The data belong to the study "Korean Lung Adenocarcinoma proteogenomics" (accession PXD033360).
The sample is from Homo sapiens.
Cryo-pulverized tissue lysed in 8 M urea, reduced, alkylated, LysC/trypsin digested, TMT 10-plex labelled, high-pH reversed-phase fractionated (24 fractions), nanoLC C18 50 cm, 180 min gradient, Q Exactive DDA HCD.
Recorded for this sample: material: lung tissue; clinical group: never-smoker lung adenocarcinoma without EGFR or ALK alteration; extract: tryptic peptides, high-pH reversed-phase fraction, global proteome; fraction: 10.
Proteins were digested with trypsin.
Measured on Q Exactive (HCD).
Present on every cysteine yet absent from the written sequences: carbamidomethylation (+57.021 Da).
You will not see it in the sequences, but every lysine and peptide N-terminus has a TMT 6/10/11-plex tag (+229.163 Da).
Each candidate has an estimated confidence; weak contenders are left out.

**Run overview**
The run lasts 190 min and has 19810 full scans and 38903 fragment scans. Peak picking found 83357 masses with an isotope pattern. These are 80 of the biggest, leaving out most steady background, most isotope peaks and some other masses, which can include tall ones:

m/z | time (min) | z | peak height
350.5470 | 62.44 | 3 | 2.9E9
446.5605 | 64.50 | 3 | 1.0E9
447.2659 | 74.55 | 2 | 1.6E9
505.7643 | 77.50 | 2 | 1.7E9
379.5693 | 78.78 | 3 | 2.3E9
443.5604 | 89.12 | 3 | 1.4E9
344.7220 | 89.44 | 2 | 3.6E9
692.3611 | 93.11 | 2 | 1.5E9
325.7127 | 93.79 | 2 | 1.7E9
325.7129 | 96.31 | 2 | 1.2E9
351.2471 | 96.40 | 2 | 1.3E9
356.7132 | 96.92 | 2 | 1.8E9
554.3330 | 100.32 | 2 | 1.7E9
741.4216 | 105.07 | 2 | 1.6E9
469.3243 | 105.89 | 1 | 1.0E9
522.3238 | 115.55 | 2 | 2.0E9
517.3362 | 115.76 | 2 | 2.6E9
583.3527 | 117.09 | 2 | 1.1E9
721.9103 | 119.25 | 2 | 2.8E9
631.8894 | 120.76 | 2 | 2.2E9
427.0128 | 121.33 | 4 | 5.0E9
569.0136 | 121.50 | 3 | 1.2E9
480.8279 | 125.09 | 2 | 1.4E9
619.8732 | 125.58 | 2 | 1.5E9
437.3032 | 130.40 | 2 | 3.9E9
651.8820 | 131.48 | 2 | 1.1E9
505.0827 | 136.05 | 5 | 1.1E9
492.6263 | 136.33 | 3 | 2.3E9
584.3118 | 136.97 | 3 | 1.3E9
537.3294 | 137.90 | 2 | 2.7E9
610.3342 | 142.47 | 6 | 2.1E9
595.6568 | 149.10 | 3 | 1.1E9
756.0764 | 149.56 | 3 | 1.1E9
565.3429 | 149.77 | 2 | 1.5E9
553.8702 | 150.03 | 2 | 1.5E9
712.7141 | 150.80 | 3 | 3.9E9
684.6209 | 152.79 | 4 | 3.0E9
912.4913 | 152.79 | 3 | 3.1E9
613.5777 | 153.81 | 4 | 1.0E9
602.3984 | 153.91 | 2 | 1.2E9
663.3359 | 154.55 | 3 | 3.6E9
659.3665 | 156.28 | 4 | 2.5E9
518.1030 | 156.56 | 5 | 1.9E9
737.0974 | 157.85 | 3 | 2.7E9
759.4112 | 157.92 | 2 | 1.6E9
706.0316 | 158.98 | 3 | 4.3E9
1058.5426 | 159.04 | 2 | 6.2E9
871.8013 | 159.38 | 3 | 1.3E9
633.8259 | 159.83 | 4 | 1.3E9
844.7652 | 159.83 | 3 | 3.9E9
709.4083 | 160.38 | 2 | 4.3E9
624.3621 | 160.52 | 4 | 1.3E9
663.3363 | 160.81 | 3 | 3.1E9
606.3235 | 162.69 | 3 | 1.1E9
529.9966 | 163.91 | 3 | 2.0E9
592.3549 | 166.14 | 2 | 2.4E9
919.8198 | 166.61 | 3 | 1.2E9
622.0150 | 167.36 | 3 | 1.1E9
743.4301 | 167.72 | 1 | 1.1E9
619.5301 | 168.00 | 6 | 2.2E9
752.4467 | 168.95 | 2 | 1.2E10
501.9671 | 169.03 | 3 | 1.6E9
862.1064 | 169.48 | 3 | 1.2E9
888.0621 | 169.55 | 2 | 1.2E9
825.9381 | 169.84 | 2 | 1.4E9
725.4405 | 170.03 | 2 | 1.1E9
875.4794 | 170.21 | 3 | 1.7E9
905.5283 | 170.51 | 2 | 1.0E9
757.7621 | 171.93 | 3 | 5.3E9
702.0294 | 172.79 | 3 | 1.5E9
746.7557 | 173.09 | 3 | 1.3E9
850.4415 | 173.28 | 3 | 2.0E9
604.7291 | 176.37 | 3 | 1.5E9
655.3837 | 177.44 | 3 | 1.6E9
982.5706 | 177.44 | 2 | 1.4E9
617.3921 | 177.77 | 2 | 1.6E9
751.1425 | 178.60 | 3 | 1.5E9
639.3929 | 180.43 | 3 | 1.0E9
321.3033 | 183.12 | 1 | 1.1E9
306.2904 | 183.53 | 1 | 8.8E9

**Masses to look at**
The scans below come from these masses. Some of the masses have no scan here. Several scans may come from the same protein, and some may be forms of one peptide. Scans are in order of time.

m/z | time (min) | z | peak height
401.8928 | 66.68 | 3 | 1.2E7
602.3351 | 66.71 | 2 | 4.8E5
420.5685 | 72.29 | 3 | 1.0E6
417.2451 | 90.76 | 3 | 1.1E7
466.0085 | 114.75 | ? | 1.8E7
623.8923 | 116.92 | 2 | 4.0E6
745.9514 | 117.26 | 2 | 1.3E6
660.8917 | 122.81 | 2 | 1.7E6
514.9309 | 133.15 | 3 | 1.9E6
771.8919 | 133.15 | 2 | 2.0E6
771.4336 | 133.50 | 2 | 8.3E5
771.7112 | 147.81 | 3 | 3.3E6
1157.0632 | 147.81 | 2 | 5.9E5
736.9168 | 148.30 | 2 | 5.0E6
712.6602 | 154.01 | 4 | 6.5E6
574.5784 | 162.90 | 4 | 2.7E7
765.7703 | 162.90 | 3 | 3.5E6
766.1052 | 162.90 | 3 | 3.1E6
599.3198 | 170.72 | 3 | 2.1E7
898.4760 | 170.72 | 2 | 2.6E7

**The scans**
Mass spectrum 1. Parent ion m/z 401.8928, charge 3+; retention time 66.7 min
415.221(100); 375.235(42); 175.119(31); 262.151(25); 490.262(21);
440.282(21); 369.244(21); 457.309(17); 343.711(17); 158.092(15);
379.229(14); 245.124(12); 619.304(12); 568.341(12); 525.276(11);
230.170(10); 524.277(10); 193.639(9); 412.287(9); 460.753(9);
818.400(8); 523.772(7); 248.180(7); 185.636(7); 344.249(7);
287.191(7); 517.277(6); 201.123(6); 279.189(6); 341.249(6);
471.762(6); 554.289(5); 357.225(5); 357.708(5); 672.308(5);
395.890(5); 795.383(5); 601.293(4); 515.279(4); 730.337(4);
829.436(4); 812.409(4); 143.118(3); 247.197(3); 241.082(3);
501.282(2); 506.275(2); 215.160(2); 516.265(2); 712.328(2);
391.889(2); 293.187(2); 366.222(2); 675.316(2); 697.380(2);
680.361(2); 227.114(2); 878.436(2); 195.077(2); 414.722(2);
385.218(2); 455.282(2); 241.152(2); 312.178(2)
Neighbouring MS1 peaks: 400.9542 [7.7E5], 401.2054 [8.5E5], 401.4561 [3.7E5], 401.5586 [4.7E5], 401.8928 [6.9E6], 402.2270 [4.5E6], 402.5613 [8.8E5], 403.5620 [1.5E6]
Best candidate: RAQEDISR
Probability correct: 99%
Other contenders: none
Protein: E3 ubiquitin-protein ligase BRE1A (RNF20, Q5VTR2) (or a close relative)
Peak annotations: y_1-17 at 158.092 | y_1 at 175.119 | b_1^2 at 193.639 | internal IS at 201.123 | intact tag at 230.170 | y_2-17 at 245.124 | y_2 at 262.151 | b_3^2 at 293.187 | y_3-18 at 357.225 | b_4^2 at 357.708 | y_3 at 375.235 | precursor-18^3 at 395.890 | b_5^2 at 415.221 | b_2-17 at 440.282 | b_2 at 457.309 | b_6^2 at 471.762 | y_4 at 490.262 | b_7-18^2 at 506.275 | b_7^2 at 515.279 | b_3-17 at 568.341 | y_5-18 at 601.293 | y_5 at 619.304 | b_4-17 at 697.380 | y_6-17 at 730.337 | b_5-17 at 812.409 | y_7 at 818.400 | b_5 at 829.436

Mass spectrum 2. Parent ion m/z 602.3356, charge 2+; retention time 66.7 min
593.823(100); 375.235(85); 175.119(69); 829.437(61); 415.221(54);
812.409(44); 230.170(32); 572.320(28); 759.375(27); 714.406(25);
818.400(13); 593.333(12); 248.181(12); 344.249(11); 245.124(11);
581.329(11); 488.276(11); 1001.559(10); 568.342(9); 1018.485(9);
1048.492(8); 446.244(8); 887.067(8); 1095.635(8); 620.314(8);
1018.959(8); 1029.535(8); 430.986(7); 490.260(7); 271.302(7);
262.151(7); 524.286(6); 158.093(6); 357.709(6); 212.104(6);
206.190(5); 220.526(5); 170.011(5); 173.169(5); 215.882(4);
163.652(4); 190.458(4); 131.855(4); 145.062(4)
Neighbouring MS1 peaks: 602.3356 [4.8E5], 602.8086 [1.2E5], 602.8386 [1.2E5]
Same neutral mass as scan 1, at another charge and at about the same time. Recurring here: that scan's b_4^2, b_5, b_5^2, y_1, y_2, y_3, y_4 and y_7.
Best candidate: RAQEDISR
Probability correct: 95%
Other contenders: none
Protein: E3 ubiquitin-protein ligase BRE1A (RNF20, Q5VTR2) (or a close relative)
Peak annotations: y_1-17 at 158.093 | y_1 at 175.119 | intact tag at 230.170 | y_2-17 at 245.124 | y_2 at 262.151 | b_4^2 at 357.709 | y_3 at 375.235 | b_5^2 at 415.221 | y_4 at 490.260 | b_3-17 at 568.342 | precursor-18^2 at 593.333 | precursor-17^2 at 593.823 | b_4 at 714.406 | b_5-17 at 812.409 | y_7 at 818.400 | b_5 at 829.437

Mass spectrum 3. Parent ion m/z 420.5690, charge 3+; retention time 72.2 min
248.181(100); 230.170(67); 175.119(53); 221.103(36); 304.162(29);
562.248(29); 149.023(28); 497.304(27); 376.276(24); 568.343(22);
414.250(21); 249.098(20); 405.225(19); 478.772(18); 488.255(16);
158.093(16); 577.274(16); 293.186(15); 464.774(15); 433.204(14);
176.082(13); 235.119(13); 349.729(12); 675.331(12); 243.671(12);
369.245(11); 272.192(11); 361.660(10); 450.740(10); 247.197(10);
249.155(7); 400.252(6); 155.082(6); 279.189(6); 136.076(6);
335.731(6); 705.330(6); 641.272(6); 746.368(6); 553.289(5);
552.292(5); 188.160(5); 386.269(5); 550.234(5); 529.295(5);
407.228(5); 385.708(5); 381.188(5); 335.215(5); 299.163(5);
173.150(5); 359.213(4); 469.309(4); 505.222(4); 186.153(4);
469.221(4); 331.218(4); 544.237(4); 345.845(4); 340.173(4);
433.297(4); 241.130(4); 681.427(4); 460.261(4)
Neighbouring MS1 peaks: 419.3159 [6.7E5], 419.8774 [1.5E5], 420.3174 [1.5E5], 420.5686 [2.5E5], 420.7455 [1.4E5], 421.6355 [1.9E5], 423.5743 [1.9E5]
Best candidate: RQALEEER
Probability correct: 99%
Other contenders: none
Protein: Pleckstrin homology-like domain family B member 1 (PHLDB1, Q86UU1)
Peak annotations: y_1-17 at 158.093 | y_1 at 175.119 | intact tag at 230.170 | b_2-17^2 at 249.155 | b_3^2 at 293.186 | y_2 at 304.162 | b_4^2 at 349.729 | b_1 at 386.269 | b_5^2 at 414.250 | y_3 at 433.204 | b_6^2 at 478.772 | b_2-17 at 497.304 | y_4-18 at 544.237 | y_4 at 562.248 | b_3-17 at 568.343 | y_5 at 675.331 | b_4-17 at 681.427 | y_6 at 746.368

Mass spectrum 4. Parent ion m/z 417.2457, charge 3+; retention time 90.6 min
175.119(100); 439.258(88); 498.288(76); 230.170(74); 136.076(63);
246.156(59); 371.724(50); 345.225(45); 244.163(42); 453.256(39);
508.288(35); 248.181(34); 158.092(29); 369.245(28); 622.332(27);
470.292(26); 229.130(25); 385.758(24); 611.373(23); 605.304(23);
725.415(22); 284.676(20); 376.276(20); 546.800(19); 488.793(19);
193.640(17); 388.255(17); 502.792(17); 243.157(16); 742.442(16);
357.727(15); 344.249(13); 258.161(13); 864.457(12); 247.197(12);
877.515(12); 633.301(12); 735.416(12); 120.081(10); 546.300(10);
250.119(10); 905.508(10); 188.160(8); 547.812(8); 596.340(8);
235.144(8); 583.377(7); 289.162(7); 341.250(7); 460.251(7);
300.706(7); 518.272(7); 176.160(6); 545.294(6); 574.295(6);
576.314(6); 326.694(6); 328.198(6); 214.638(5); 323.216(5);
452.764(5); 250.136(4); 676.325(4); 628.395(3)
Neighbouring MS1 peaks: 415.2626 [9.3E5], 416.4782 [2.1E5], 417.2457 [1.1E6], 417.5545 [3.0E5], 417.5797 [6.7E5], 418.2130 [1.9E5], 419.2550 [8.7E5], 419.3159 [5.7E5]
Best candidate: RELNYVAR
Probability correct: 99%
Other contenders: none
Protein: Bis(5'-nucleosyl)-tetraphosphatase [asymmetrical] (NUDT2, P50583)
Peak annotations: Imm-Y at 136.076 | y_1-17 at 158.092 | y_1 at 175.119 | b_1^2 at 193.640 | y_2-17 at 229.130 | intact tag at 230.170 | y_2 at 246.156 | b_2^2 at 258.161 | y_3-17 at 328.198 | y_3 at 345.225 | b_4^2 at 371.724 | b_5^2 at 453.256 | b_2-17 at 498.288 | b_6^2 at 502.792 | y_4 at 508.288 | y_5-17 at 605.304 | b_3-17 at 611.373 | y_5 at 622.332 | b_3 at 628.395 | b_4-17 at 725.415 | y_6 at 735.416 | b_4 at 742.442 | y_7 at 864.457 | a_5 at 877.515 | b_5 at 905.508

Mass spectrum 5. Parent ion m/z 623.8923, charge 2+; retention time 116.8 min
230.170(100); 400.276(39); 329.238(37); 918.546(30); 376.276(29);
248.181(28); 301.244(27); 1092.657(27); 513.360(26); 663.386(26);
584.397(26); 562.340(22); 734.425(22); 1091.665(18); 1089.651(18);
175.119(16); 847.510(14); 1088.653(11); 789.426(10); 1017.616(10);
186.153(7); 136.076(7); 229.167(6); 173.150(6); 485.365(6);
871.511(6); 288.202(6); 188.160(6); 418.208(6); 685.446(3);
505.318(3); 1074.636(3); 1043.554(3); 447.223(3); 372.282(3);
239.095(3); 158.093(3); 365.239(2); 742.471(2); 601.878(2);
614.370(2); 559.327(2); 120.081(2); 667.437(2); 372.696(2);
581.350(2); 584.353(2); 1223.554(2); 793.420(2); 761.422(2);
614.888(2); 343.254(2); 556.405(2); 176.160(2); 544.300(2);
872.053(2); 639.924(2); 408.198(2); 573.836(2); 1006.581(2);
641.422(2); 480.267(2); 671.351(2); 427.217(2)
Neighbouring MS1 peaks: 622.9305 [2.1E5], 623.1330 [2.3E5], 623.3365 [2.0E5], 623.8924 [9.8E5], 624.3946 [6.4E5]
Best candidate: IGLQTEK
Probability correct: 95%
Other contenders: none
Protein: Dynein axonemal heavy chain 11 (DNAH11, Q96DT5)
Peak annotations: intact tag at 230.170 | b_1 at 343.254 | a_2 at 372.282 | y_1 at 376.276 | b_2 at 400.276 | a_3 at 485.365 | y_2 at 505.318 | b_3 at 513.360 | precursor-18^2 at 614.888 | b_4 at 641.422 | y_4 at 734.425 | b_5 at 742.471 | y_5 at 847.510 | b_6 at 871.511

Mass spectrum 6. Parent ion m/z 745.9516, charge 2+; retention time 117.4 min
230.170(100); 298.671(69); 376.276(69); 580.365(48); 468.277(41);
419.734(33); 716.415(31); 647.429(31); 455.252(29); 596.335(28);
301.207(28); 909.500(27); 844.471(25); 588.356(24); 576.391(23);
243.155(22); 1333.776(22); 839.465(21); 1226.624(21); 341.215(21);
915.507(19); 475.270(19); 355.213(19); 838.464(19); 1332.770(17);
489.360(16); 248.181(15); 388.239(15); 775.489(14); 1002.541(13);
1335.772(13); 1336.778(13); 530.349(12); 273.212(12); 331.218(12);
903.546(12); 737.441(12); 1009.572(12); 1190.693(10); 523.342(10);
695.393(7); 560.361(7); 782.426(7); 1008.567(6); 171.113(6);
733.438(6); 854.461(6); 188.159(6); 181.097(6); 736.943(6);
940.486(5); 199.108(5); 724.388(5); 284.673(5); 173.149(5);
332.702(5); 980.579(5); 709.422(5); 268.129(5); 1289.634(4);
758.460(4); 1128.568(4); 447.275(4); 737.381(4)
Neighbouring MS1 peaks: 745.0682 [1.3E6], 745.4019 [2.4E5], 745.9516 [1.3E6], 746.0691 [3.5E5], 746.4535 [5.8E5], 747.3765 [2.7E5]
Best candidate: ASSLQQASLK
Probability correct: 99%
Other contenders: none
Protein: Stress-70 protein, mitochondrial (HSPA9, P38646)
Peak annotations: intact tag at 230.170 | a_1 at 273.212 | b_1 at 301.207 | y_1 at 376.276 | b_2 at 388.239 | a_3 at 447.275 | b_3 at 475.270 | y_2 at 489.360 | a_4 at 560.361 | y_3 at 576.391 | b_4 at 588.356 | y_4 at 647.429 | b_5 at 716.415 | precursor-18^2 at 736.943 | precursor-17^2 at 737.441 | y_5-17 at 758.460 | y_5 at 775.489 | b_6 at 844.471 | y_6 at 903.546 | b_7 at 915.507 | b_8 at 1002.541 | y_9 at 1190.693

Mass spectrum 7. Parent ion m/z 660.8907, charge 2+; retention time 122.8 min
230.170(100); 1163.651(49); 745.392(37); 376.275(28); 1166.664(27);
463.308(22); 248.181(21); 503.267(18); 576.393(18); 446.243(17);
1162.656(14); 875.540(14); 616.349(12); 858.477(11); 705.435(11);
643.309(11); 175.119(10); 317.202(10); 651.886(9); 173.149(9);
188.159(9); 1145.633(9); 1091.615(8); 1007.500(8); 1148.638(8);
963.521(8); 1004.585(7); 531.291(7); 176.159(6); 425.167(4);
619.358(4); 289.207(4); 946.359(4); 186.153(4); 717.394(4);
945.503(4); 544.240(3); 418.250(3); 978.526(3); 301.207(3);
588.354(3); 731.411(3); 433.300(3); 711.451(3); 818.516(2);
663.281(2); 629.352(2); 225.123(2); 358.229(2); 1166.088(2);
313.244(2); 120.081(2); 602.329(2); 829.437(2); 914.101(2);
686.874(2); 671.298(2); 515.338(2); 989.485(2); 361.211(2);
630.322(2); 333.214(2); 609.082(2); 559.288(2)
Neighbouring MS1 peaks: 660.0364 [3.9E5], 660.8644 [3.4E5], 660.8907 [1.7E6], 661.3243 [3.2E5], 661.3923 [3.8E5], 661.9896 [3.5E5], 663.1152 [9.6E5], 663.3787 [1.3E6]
Best candidate: SEGLEISK
Probability correct: 99%
Other contenders: none
Protein: Alpha-1,3-mannosyl-glycoprotein 4-beta-N-acetylglucosaminyltransferase A (MGAT4A, Q9UM21)
Peak annotations: intact tag at 230.170 | a_1 at 289.207 | b_1 at 317.202 | y_1 at 376.275 | a_2 at 418.250 | b_2 at 446.243 | y_2 at 463.308 | b_3 at 503.267 | y_3 at 576.393 | a_4 at 588.354 | b_4 at 616.349 | precursor-18^2 at 651.886 | y_4 at 705.435 | a_5 at 717.394 | b_5 at 745.392 | y_5 at 818.516 | b_6 at 858.477 | y_6 at 875.540 | b_7 at 945.503 | y_7 at 1004.585

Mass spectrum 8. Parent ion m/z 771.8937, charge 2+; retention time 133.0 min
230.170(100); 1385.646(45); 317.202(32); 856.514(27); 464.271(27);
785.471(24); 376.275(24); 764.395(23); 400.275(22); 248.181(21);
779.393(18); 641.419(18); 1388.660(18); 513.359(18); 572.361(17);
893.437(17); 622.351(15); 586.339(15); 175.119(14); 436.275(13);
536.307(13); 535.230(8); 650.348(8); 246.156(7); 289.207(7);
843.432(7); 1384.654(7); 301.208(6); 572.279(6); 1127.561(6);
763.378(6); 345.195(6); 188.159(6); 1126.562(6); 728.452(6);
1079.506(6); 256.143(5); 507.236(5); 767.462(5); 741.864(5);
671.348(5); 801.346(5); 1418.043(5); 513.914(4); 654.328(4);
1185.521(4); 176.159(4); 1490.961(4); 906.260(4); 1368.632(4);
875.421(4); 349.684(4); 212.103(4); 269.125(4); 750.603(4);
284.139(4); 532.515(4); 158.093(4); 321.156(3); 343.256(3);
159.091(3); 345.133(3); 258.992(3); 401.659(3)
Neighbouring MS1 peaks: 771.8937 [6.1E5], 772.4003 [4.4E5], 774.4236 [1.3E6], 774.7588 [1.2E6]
Best candidate: SFWENNCK
Probability correct: 99%
Other contenders: none
Protein: Sulfotransferase 1C2 (SULT1C2, O00338) (or a close relative)
Peak annotations: Imm-W at 159.091 | intact tag at 230.170 | a_1 at 289.207 | b_1 at 317.202 | y_1 at 376.275 | a_2 at 436.275 | b_2 at 464.271 | y_2 at 536.307 | a_3 at 622.351 | b_3 at 650.348 | precursor-17^2 at 763.378 | y_4 at 764.395 | b_4 at 779.393 | b_5-18 at 875.421 | b_5 at 893.437 | y_6 at 1079.506

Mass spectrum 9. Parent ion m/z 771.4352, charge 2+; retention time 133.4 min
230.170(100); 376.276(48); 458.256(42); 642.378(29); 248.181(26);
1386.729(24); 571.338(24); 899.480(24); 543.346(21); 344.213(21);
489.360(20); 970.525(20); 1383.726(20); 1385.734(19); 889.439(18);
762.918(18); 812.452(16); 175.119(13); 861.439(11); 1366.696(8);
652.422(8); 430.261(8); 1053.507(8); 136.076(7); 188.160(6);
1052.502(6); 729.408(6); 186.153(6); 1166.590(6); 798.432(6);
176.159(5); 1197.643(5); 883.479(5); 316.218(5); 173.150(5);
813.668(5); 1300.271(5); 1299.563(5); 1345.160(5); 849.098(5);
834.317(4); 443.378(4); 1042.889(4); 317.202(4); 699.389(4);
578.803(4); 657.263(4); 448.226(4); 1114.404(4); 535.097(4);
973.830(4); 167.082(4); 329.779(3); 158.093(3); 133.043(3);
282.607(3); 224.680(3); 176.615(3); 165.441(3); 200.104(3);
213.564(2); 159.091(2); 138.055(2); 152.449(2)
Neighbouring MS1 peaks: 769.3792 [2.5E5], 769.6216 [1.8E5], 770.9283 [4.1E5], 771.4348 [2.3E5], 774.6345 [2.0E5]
Best candidate: no confident match

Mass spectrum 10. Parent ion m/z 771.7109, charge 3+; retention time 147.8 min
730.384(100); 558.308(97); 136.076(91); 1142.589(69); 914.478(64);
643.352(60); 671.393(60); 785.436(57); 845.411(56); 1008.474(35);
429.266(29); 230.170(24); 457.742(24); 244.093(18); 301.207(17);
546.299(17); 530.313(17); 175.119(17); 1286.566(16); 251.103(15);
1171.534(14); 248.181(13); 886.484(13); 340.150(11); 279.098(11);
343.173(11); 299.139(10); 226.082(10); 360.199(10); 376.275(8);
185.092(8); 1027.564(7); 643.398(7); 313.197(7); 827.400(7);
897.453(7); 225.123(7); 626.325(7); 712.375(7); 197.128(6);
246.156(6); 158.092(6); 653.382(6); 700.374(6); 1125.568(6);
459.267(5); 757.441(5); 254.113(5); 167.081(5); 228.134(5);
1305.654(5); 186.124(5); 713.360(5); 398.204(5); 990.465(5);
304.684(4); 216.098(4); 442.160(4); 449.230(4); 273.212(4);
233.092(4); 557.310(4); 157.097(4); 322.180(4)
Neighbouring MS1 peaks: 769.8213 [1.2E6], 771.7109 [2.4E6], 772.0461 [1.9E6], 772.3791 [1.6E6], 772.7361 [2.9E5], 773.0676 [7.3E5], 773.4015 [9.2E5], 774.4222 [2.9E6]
Best candidate: AQELNELDYYDSPSVNAR
Probability correct: 99%
Other contenders: none
Protein: Alpha-actinin-1 (ACTN1, P12814)
Peak annotations: Imm-Y at 136.076 | internal SP-28 at 157.097 | y_1-17 at 158.092 | internal SP-18 at 167.081 | y_1 at 175.119 | internal SP at 185.092 | internal NE-28 at 216.098 | internal NE-18 at 226.082 | internal LN at 228.134 | intact tag at 230.170 | internal NE at 244.093 | y_2 at 246.156 | internal DY-28 at 251.103 | a_1 at 273.212 | internal DY at 279.098 | b_1 at 301.207 | y_6^2 at 322.180 | y_3-17 at 343.173 | y_3 at 360.199 | internal PSVN at 398.204 | b_2 at 429.266 | internal DYY at 442.160 | y_4 at 459.267 | a_3 at 530.313 | y_5 at 546.299 | b_3 at 558.308 | y_6-17 at 626.325 | y_6 at 643.352 | a_4 at 643.398 | b_4-18 at 653.382 | b_4 at 671.393 | y_7-18 at 712.375 | y_7-17 at 713.360 | y_7 at 730.384 | a_5 at 757.441 | b_5 at 785.436 | y_8-18 at 827.400 | y_8 at 845.411 | a_6 at 886.484 | b_6-17 at 897.453 | b_6 at 914.478 | y_9-18 at 990.465 | y_9 at 1008.474 | b_7 at 1027.564 | b_8-17 at 1125.568 | b_8 at 1142.589 | y_10 at 1171.534 | y_11 at 1286.566 | b_9 at 1305.654

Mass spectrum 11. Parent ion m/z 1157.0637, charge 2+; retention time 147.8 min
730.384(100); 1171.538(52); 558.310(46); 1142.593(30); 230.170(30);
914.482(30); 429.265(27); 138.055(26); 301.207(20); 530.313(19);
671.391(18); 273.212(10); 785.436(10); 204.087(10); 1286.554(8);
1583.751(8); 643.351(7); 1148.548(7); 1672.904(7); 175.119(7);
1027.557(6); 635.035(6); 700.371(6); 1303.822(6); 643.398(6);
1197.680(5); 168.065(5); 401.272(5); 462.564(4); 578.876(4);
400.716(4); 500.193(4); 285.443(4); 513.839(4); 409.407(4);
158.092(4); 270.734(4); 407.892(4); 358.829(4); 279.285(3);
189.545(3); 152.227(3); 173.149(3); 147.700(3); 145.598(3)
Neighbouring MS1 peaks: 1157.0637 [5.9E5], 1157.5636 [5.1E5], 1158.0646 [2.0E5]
Same neutral mass as scan 10, at another charge and at about the same time. Shared peaks include that scan's b_6, b_7, b_8, y_1, y_6, y_7, y_10 and y_11.
Best candidate: AQELNELDYYDSPSVNAR
Probability correct: 99%
Other contenders: none
Protein: Alpha-actinin-1 (ACTN1, P12814)
Peak annotations: y_1-17 at 158.092 | y_1 at 175.119 | intact tag at 230.170 | a_1 at 273.212 | b_1 at 301.207 | a_2 at 401.272 | b_2 at 429.265 | a_3 at 530.313 | b_3 at 558.310 | y_6 at 643.351 | a_4 at 643.398 | b_4 at 671.391 | y_7 at 730.384 | b_5 at 785.436 | b_6 at 914.482 | b_7 at 1027.557 | b_8 at 1142.593 | precursor-17^2 at 1148.548 | y_10 at 1171.538 | y_11 at 1286.554 | b_11 at 1583.751

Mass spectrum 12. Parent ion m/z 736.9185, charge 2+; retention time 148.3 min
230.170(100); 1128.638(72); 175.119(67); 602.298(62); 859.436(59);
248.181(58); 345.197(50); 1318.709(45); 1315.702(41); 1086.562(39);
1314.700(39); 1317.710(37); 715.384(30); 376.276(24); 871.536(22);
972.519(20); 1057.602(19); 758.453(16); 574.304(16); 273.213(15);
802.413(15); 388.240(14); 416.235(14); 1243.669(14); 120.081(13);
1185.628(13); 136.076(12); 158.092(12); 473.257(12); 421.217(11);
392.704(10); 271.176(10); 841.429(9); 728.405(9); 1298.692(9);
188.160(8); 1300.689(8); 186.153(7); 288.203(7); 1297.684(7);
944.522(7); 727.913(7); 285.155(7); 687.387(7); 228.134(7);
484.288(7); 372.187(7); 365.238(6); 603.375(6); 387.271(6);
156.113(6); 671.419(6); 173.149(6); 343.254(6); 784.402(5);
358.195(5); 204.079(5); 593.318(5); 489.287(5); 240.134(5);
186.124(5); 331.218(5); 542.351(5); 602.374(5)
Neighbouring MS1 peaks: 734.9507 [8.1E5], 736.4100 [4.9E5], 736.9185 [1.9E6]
Best candidate: DAGQ[Deamidated]ISGLNVLR
Probability correct: 99%
Other contenders: none
Protein: Stress-70 protein, mitochondrial (HSPA9, P38646)
Peak annotations: y_1-17 at 158.092 | y_1 at 175.119 | internal LN at 228.134 | intact tag at 230.170 | y_2-17 at 271.176 | internal GLN at 285.155 | y_2 at 288.203 | b_1 at 345.197 | internal SGLN at 372.187 | y_3 at 387.271 | a_2 at 388.240 | b_2 at 416.235 | b_3 at 473.257 | y_4-17 at 484.288 | a_4 at 574.304 | b_4 at 602.298 | y_6 at 671.419 | a_5 at 687.387 | b_5 at 715.384 | precursor-18^2 at 727.913 | precursor-17^2 at 728.405 | y_7 at 758.453 | b_6-18 at 784.402 | b_6 at 802.413 | b_7-18 at 841.429 | b_7 at 859.436 | y_8 at 871.536 | a_8 at 944.522 | b_8 at 972.519 | y_10 at 1057.602 | b_9 at 1086.562 | y_11 at 1128.638 | b_10 at 1185.628

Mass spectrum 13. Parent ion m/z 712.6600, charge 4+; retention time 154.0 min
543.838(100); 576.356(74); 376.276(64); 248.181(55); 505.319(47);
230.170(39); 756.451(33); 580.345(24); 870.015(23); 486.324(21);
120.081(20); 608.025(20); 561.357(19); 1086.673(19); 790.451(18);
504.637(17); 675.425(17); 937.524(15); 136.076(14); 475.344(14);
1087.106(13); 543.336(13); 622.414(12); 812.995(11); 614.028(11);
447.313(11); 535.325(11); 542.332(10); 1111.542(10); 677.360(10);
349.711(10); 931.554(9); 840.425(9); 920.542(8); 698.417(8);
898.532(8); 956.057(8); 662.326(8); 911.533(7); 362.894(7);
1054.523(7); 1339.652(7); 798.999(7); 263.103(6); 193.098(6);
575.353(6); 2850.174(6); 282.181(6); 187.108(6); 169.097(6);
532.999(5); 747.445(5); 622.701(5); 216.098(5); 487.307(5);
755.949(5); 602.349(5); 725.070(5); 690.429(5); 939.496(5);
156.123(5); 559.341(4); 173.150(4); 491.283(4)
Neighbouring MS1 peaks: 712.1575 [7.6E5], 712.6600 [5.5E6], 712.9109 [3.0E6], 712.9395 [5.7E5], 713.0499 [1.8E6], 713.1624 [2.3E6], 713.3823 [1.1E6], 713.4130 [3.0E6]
Best candidate: LRKDDPLTNLNTAFDVAEK
Probability correct: 99%
Other contenders: none
Protein: Alpha-actinin-1 (ACTN1, P12814)
Peak annotations: Imm-F at 120.081 | internal TN at 216.098 | intact tag at 230.170 | internal FD at 263.103 | b_5^3 at 362.894 | y_1 at 376.276 | b_4^2 at 486.324 | y_2-18 at 487.307 | b_9^3 at 504.637 | y_2 at 505.319 | b_5-17^2 at 535.325 | b_10^3 at 542.332 | b_5^2 at 543.838 | y_3 at 576.356 | b_11^3 at 580.345 | b_12^3 at 614.028 | y_4 at 675.425 | b_8-18^2 at 690.429 | b_15^3 at 725.070 | b_9-18^2 at 747.445 | b_9^2 at 756.451 | y_5 at 790.451 | b_10^2 at 812.995 | b_11^2 at 870.015 | b_12-18^2 at 911.533 | b_12^2 at 920.542 | y_6 at 937.524 | b_13^2 at 956.057 | b_5 at 1086.673 | b_15^2 at 1087.106

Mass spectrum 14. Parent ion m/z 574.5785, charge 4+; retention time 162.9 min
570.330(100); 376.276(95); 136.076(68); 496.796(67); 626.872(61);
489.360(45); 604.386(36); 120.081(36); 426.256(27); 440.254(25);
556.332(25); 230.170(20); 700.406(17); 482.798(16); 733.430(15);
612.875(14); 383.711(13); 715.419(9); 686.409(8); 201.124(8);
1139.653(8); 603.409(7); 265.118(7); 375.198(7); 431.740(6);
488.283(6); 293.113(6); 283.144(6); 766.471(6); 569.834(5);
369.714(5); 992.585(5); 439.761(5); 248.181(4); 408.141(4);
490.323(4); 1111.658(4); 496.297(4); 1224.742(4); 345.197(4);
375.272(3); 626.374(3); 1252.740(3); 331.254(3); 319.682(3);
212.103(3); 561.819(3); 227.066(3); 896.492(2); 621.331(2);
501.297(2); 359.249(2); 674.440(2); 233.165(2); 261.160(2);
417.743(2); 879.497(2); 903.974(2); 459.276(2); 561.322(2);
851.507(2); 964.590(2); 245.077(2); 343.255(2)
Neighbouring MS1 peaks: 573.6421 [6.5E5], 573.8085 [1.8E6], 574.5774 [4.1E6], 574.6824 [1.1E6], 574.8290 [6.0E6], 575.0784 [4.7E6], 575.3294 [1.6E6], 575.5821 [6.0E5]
Best candidate: DRHQILFLFYEDIK
Probability correct: 99%
Other contenders: none
Protein: Sulfotransferase 1C2 (SULT1C2, O00338)
Peak annotations: Imm-F at 120.081 | Imm-Y at 136.076 | internal ED-18 at 227.066 | intact tag at 230.170 | internal LF-28 at 233.165 | internal ED at 245.077 | internal LF at 261.160 | internal YE-28 at 265.118 | internal YE at 293.113 | b_3^2 at 319.682 | b_1 at 345.197 | y_1-17 at 359.249 | b_4-17^2 at 375.198 | y_1 at 376.276 | b_4^2 at 383.711 | internal YED at 408.141 | b_5-17^2 at 431.740 | b_5^2 at 440.254 | b_6-17^2 at 488.283 | y_2 at 489.360 | b_6^2 at 496.796 | b_2 at 501.297 | b_7-18^2 at 561.322 | b_7-17^2 at 561.819 | b_7^2 at 570.330 | y_3 at 604.386 | b_3-17 at 621.331 | b_8^2 at 626.872 | b_9^2 at 700.406 | y_4-18 at 715.419 | y_4 at 733.430 | a_5 at 851.507 | b_5 at 879.497 | y_5 at 896.492 | b_12^2 at 903.974 | a_6 at 964.590 | b_6 at 992.585 | a_7 at 1111.658 | b_7 at 1139.653 | a_8 at 1224.742 | b_8 at 1252.740

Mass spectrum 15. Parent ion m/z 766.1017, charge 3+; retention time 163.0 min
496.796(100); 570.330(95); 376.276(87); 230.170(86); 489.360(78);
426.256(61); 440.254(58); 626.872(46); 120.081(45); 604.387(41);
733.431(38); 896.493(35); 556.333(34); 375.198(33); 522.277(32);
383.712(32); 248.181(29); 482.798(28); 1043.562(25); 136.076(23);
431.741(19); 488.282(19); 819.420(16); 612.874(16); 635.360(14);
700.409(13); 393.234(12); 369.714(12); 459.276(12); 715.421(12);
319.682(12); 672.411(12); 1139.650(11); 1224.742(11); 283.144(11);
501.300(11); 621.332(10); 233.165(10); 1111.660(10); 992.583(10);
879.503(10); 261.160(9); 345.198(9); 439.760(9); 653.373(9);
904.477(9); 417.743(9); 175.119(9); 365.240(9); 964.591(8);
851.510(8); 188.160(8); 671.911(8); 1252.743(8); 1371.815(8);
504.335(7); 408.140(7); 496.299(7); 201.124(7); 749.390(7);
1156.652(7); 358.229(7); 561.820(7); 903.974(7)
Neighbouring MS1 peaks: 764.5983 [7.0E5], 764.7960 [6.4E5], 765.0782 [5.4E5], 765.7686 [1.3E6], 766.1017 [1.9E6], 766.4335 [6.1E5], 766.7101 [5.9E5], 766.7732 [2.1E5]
Best candidate: DRHQILFLFYEDIK picked at isotope +1
Probability correct: 99%
Other contenders: none
Protein: Sulfotransferase 1C2 (SULT1C2, O00338)
Peak annotations: Imm-F at 120.081 | Imm-Y at 136.076 | intact tag at 230.170 | internal LF-28 at 233.165 | internal LF at 261.160 | b_3^2 at 319.682 | b_1 at 345.198 | b_4-17^2 at 375.198 | y_1 at 376.276 | b_4^2 at 383.712 | internal YED at 408.140 | b_5-17^2 at 431.741 | b_5^2 at 440.254 | b_6-17^2 at 488.282 | y_2 at 489.360 | b_6^2 at 496.796 | b_2 at 501.300 | b_7-17^2 at 561.820 | b_7^2 at 570.330 | y_3 at 604.387 | b_3-17 at 621.332 | b_8^2 at 626.872 | b_9^2 at 700.409 | y_4-18 at 715.421 | y_4 at 733.431 | b_4-17 at 749.390 | a_5 at 851.510 | b_5 at 879.503 | y_5 at 896.493 | b_12^2 at 903.974 | b_12^2+i at 904.477 | a_6 at 964.591 | b_6 at 992.583 | y_6 at 1043.562 | a_7 at 1111.660 | b_7 at 1139.650 | y_7 at 1156.652 | a_8 at 1224.742 | b_8 at 1252.743

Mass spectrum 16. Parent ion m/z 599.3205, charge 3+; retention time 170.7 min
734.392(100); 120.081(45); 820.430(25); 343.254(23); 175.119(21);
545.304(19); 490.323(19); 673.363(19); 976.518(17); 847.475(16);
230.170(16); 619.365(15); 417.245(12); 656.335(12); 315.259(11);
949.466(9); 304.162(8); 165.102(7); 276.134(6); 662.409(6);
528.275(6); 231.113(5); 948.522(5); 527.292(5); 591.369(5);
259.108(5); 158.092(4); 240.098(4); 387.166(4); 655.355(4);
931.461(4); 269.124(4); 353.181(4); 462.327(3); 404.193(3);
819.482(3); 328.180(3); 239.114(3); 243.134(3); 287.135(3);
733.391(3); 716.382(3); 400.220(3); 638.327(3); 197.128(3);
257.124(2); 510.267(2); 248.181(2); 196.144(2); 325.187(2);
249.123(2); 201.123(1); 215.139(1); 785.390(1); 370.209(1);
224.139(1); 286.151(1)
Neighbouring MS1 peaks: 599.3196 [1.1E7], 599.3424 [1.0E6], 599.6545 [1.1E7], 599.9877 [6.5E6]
Best candidate: LFEDLEFQQLER
Probability correct: 99%
Other contenders: none
Protein: Pleckstrin homology-like domain family B member 1 (PHLDB1, Q86UU1)
Peak annotations: Imm-F at 120.081 | y_1-17 at 158.092 | y_1 at 175.119 | internal LE-28 at 215.139 | intact tag at 230.170 | internal LE at 243.134 | internal QQ at 257.124 | internal FQ at 276.134 | y_2-18 at 286.151 | y_2-17 at 287.135 | y_2 at 304.162 | a_1 at 315.259 | y_5-18^2 at 328.180 | b_1 at 343.254 | internal QQL at 370.209 | y_3-17 at 400.220 | internal FQQ at 404.193 | y_3 at 417.245 | a_2 at 462.327 | b_2 at 490.323 | y_4-18 at 527.292 | y_4-17 at 528.275 | y_4 at 545.304 | a_3 at 591.369 | b_3 at 619.365 | y_5-18 at 655.355 | y_5-17 at 656.335 | y_5 at 673.363 | b_4-18 at 716.382 | b_4 at 734.392 | a_5 at 819.482 | y_6 at 820.430 | b_5 at 847.475 | y_7-18 at 931.461 | a_6 at 948.522 | y_7 at 949.466 | b_6 at 976.518

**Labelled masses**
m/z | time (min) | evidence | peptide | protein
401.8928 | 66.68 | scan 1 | RAQEDISR | RNF20 (or a close relative)
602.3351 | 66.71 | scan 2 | RAQEDISR | RNF20 (or a close relative)
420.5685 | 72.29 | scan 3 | RQALEEER | PHLDB1
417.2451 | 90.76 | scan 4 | RELNYVAR | NUDT2
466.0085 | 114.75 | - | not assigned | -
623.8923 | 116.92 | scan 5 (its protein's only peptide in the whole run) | IGLQTEK | DNAH11 (rests on one peptide)
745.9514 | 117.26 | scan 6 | ASSLQQASLK | HSPA9
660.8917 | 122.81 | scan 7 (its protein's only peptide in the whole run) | SEGLEISK | MGAT4A (rests on one peptide)
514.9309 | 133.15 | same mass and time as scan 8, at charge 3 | SFWENNCK | SULT1C2 (or a close relative)
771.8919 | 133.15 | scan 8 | SFWENNCK | SULT1C2 (or a close relative)
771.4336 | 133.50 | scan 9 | not assigned | -
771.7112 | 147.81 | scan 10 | AQELNELDYYDSPSVNAR | ACTN1
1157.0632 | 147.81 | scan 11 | AQELNELDYYDSPSVNAR | ACTN1
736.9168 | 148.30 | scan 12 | DAGQ[Deamidated]ISGLNVLR | HSPA9
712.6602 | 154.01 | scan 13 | LRKDDPLTNLNTAFDVAEK | ACTN1
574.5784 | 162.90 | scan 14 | DRHQILFLFYEDIK | SULT1C2
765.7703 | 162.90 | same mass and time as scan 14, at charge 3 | DRHQILFLFYEDIK | SULT1C2
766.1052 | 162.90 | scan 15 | DRHQILFLFYEDIK picked at isotope +1 | SULT1C2
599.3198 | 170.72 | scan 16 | LFEDLEFQQLER | PHLDB1
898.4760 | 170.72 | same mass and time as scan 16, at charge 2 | LFEDLEFQQLER | PHLDB1

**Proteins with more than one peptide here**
- Scans 3 and 16: 2 peptides of Pleckstrin homology-like domain family B member 1 (PHLDB1, Q86UU1). These scans cover residues 804-815 and 1177-1184 of its 1377 residues.
- Scans 6 and 12: 2 peptides of Stress-70 protein, mitochondrial (HSPA9, P38646). These scans cover residues 207-218 and 637-646 of its 679 residues.
- Scans 8, 14 and 15: 2 peptides of Sulfotransferase 1C2 (SULT1C2, O00338). These scans cover residues 118-125 and 185-198 of its 296 residues. 1 of the peptides could also come from a close relative.
- Scans 10, 11 and 13: 2 peptides of Alpha-actinin-1 (ACTN1, P12814). These scans cover residues 196-214 and 458-475 of its 892 residues.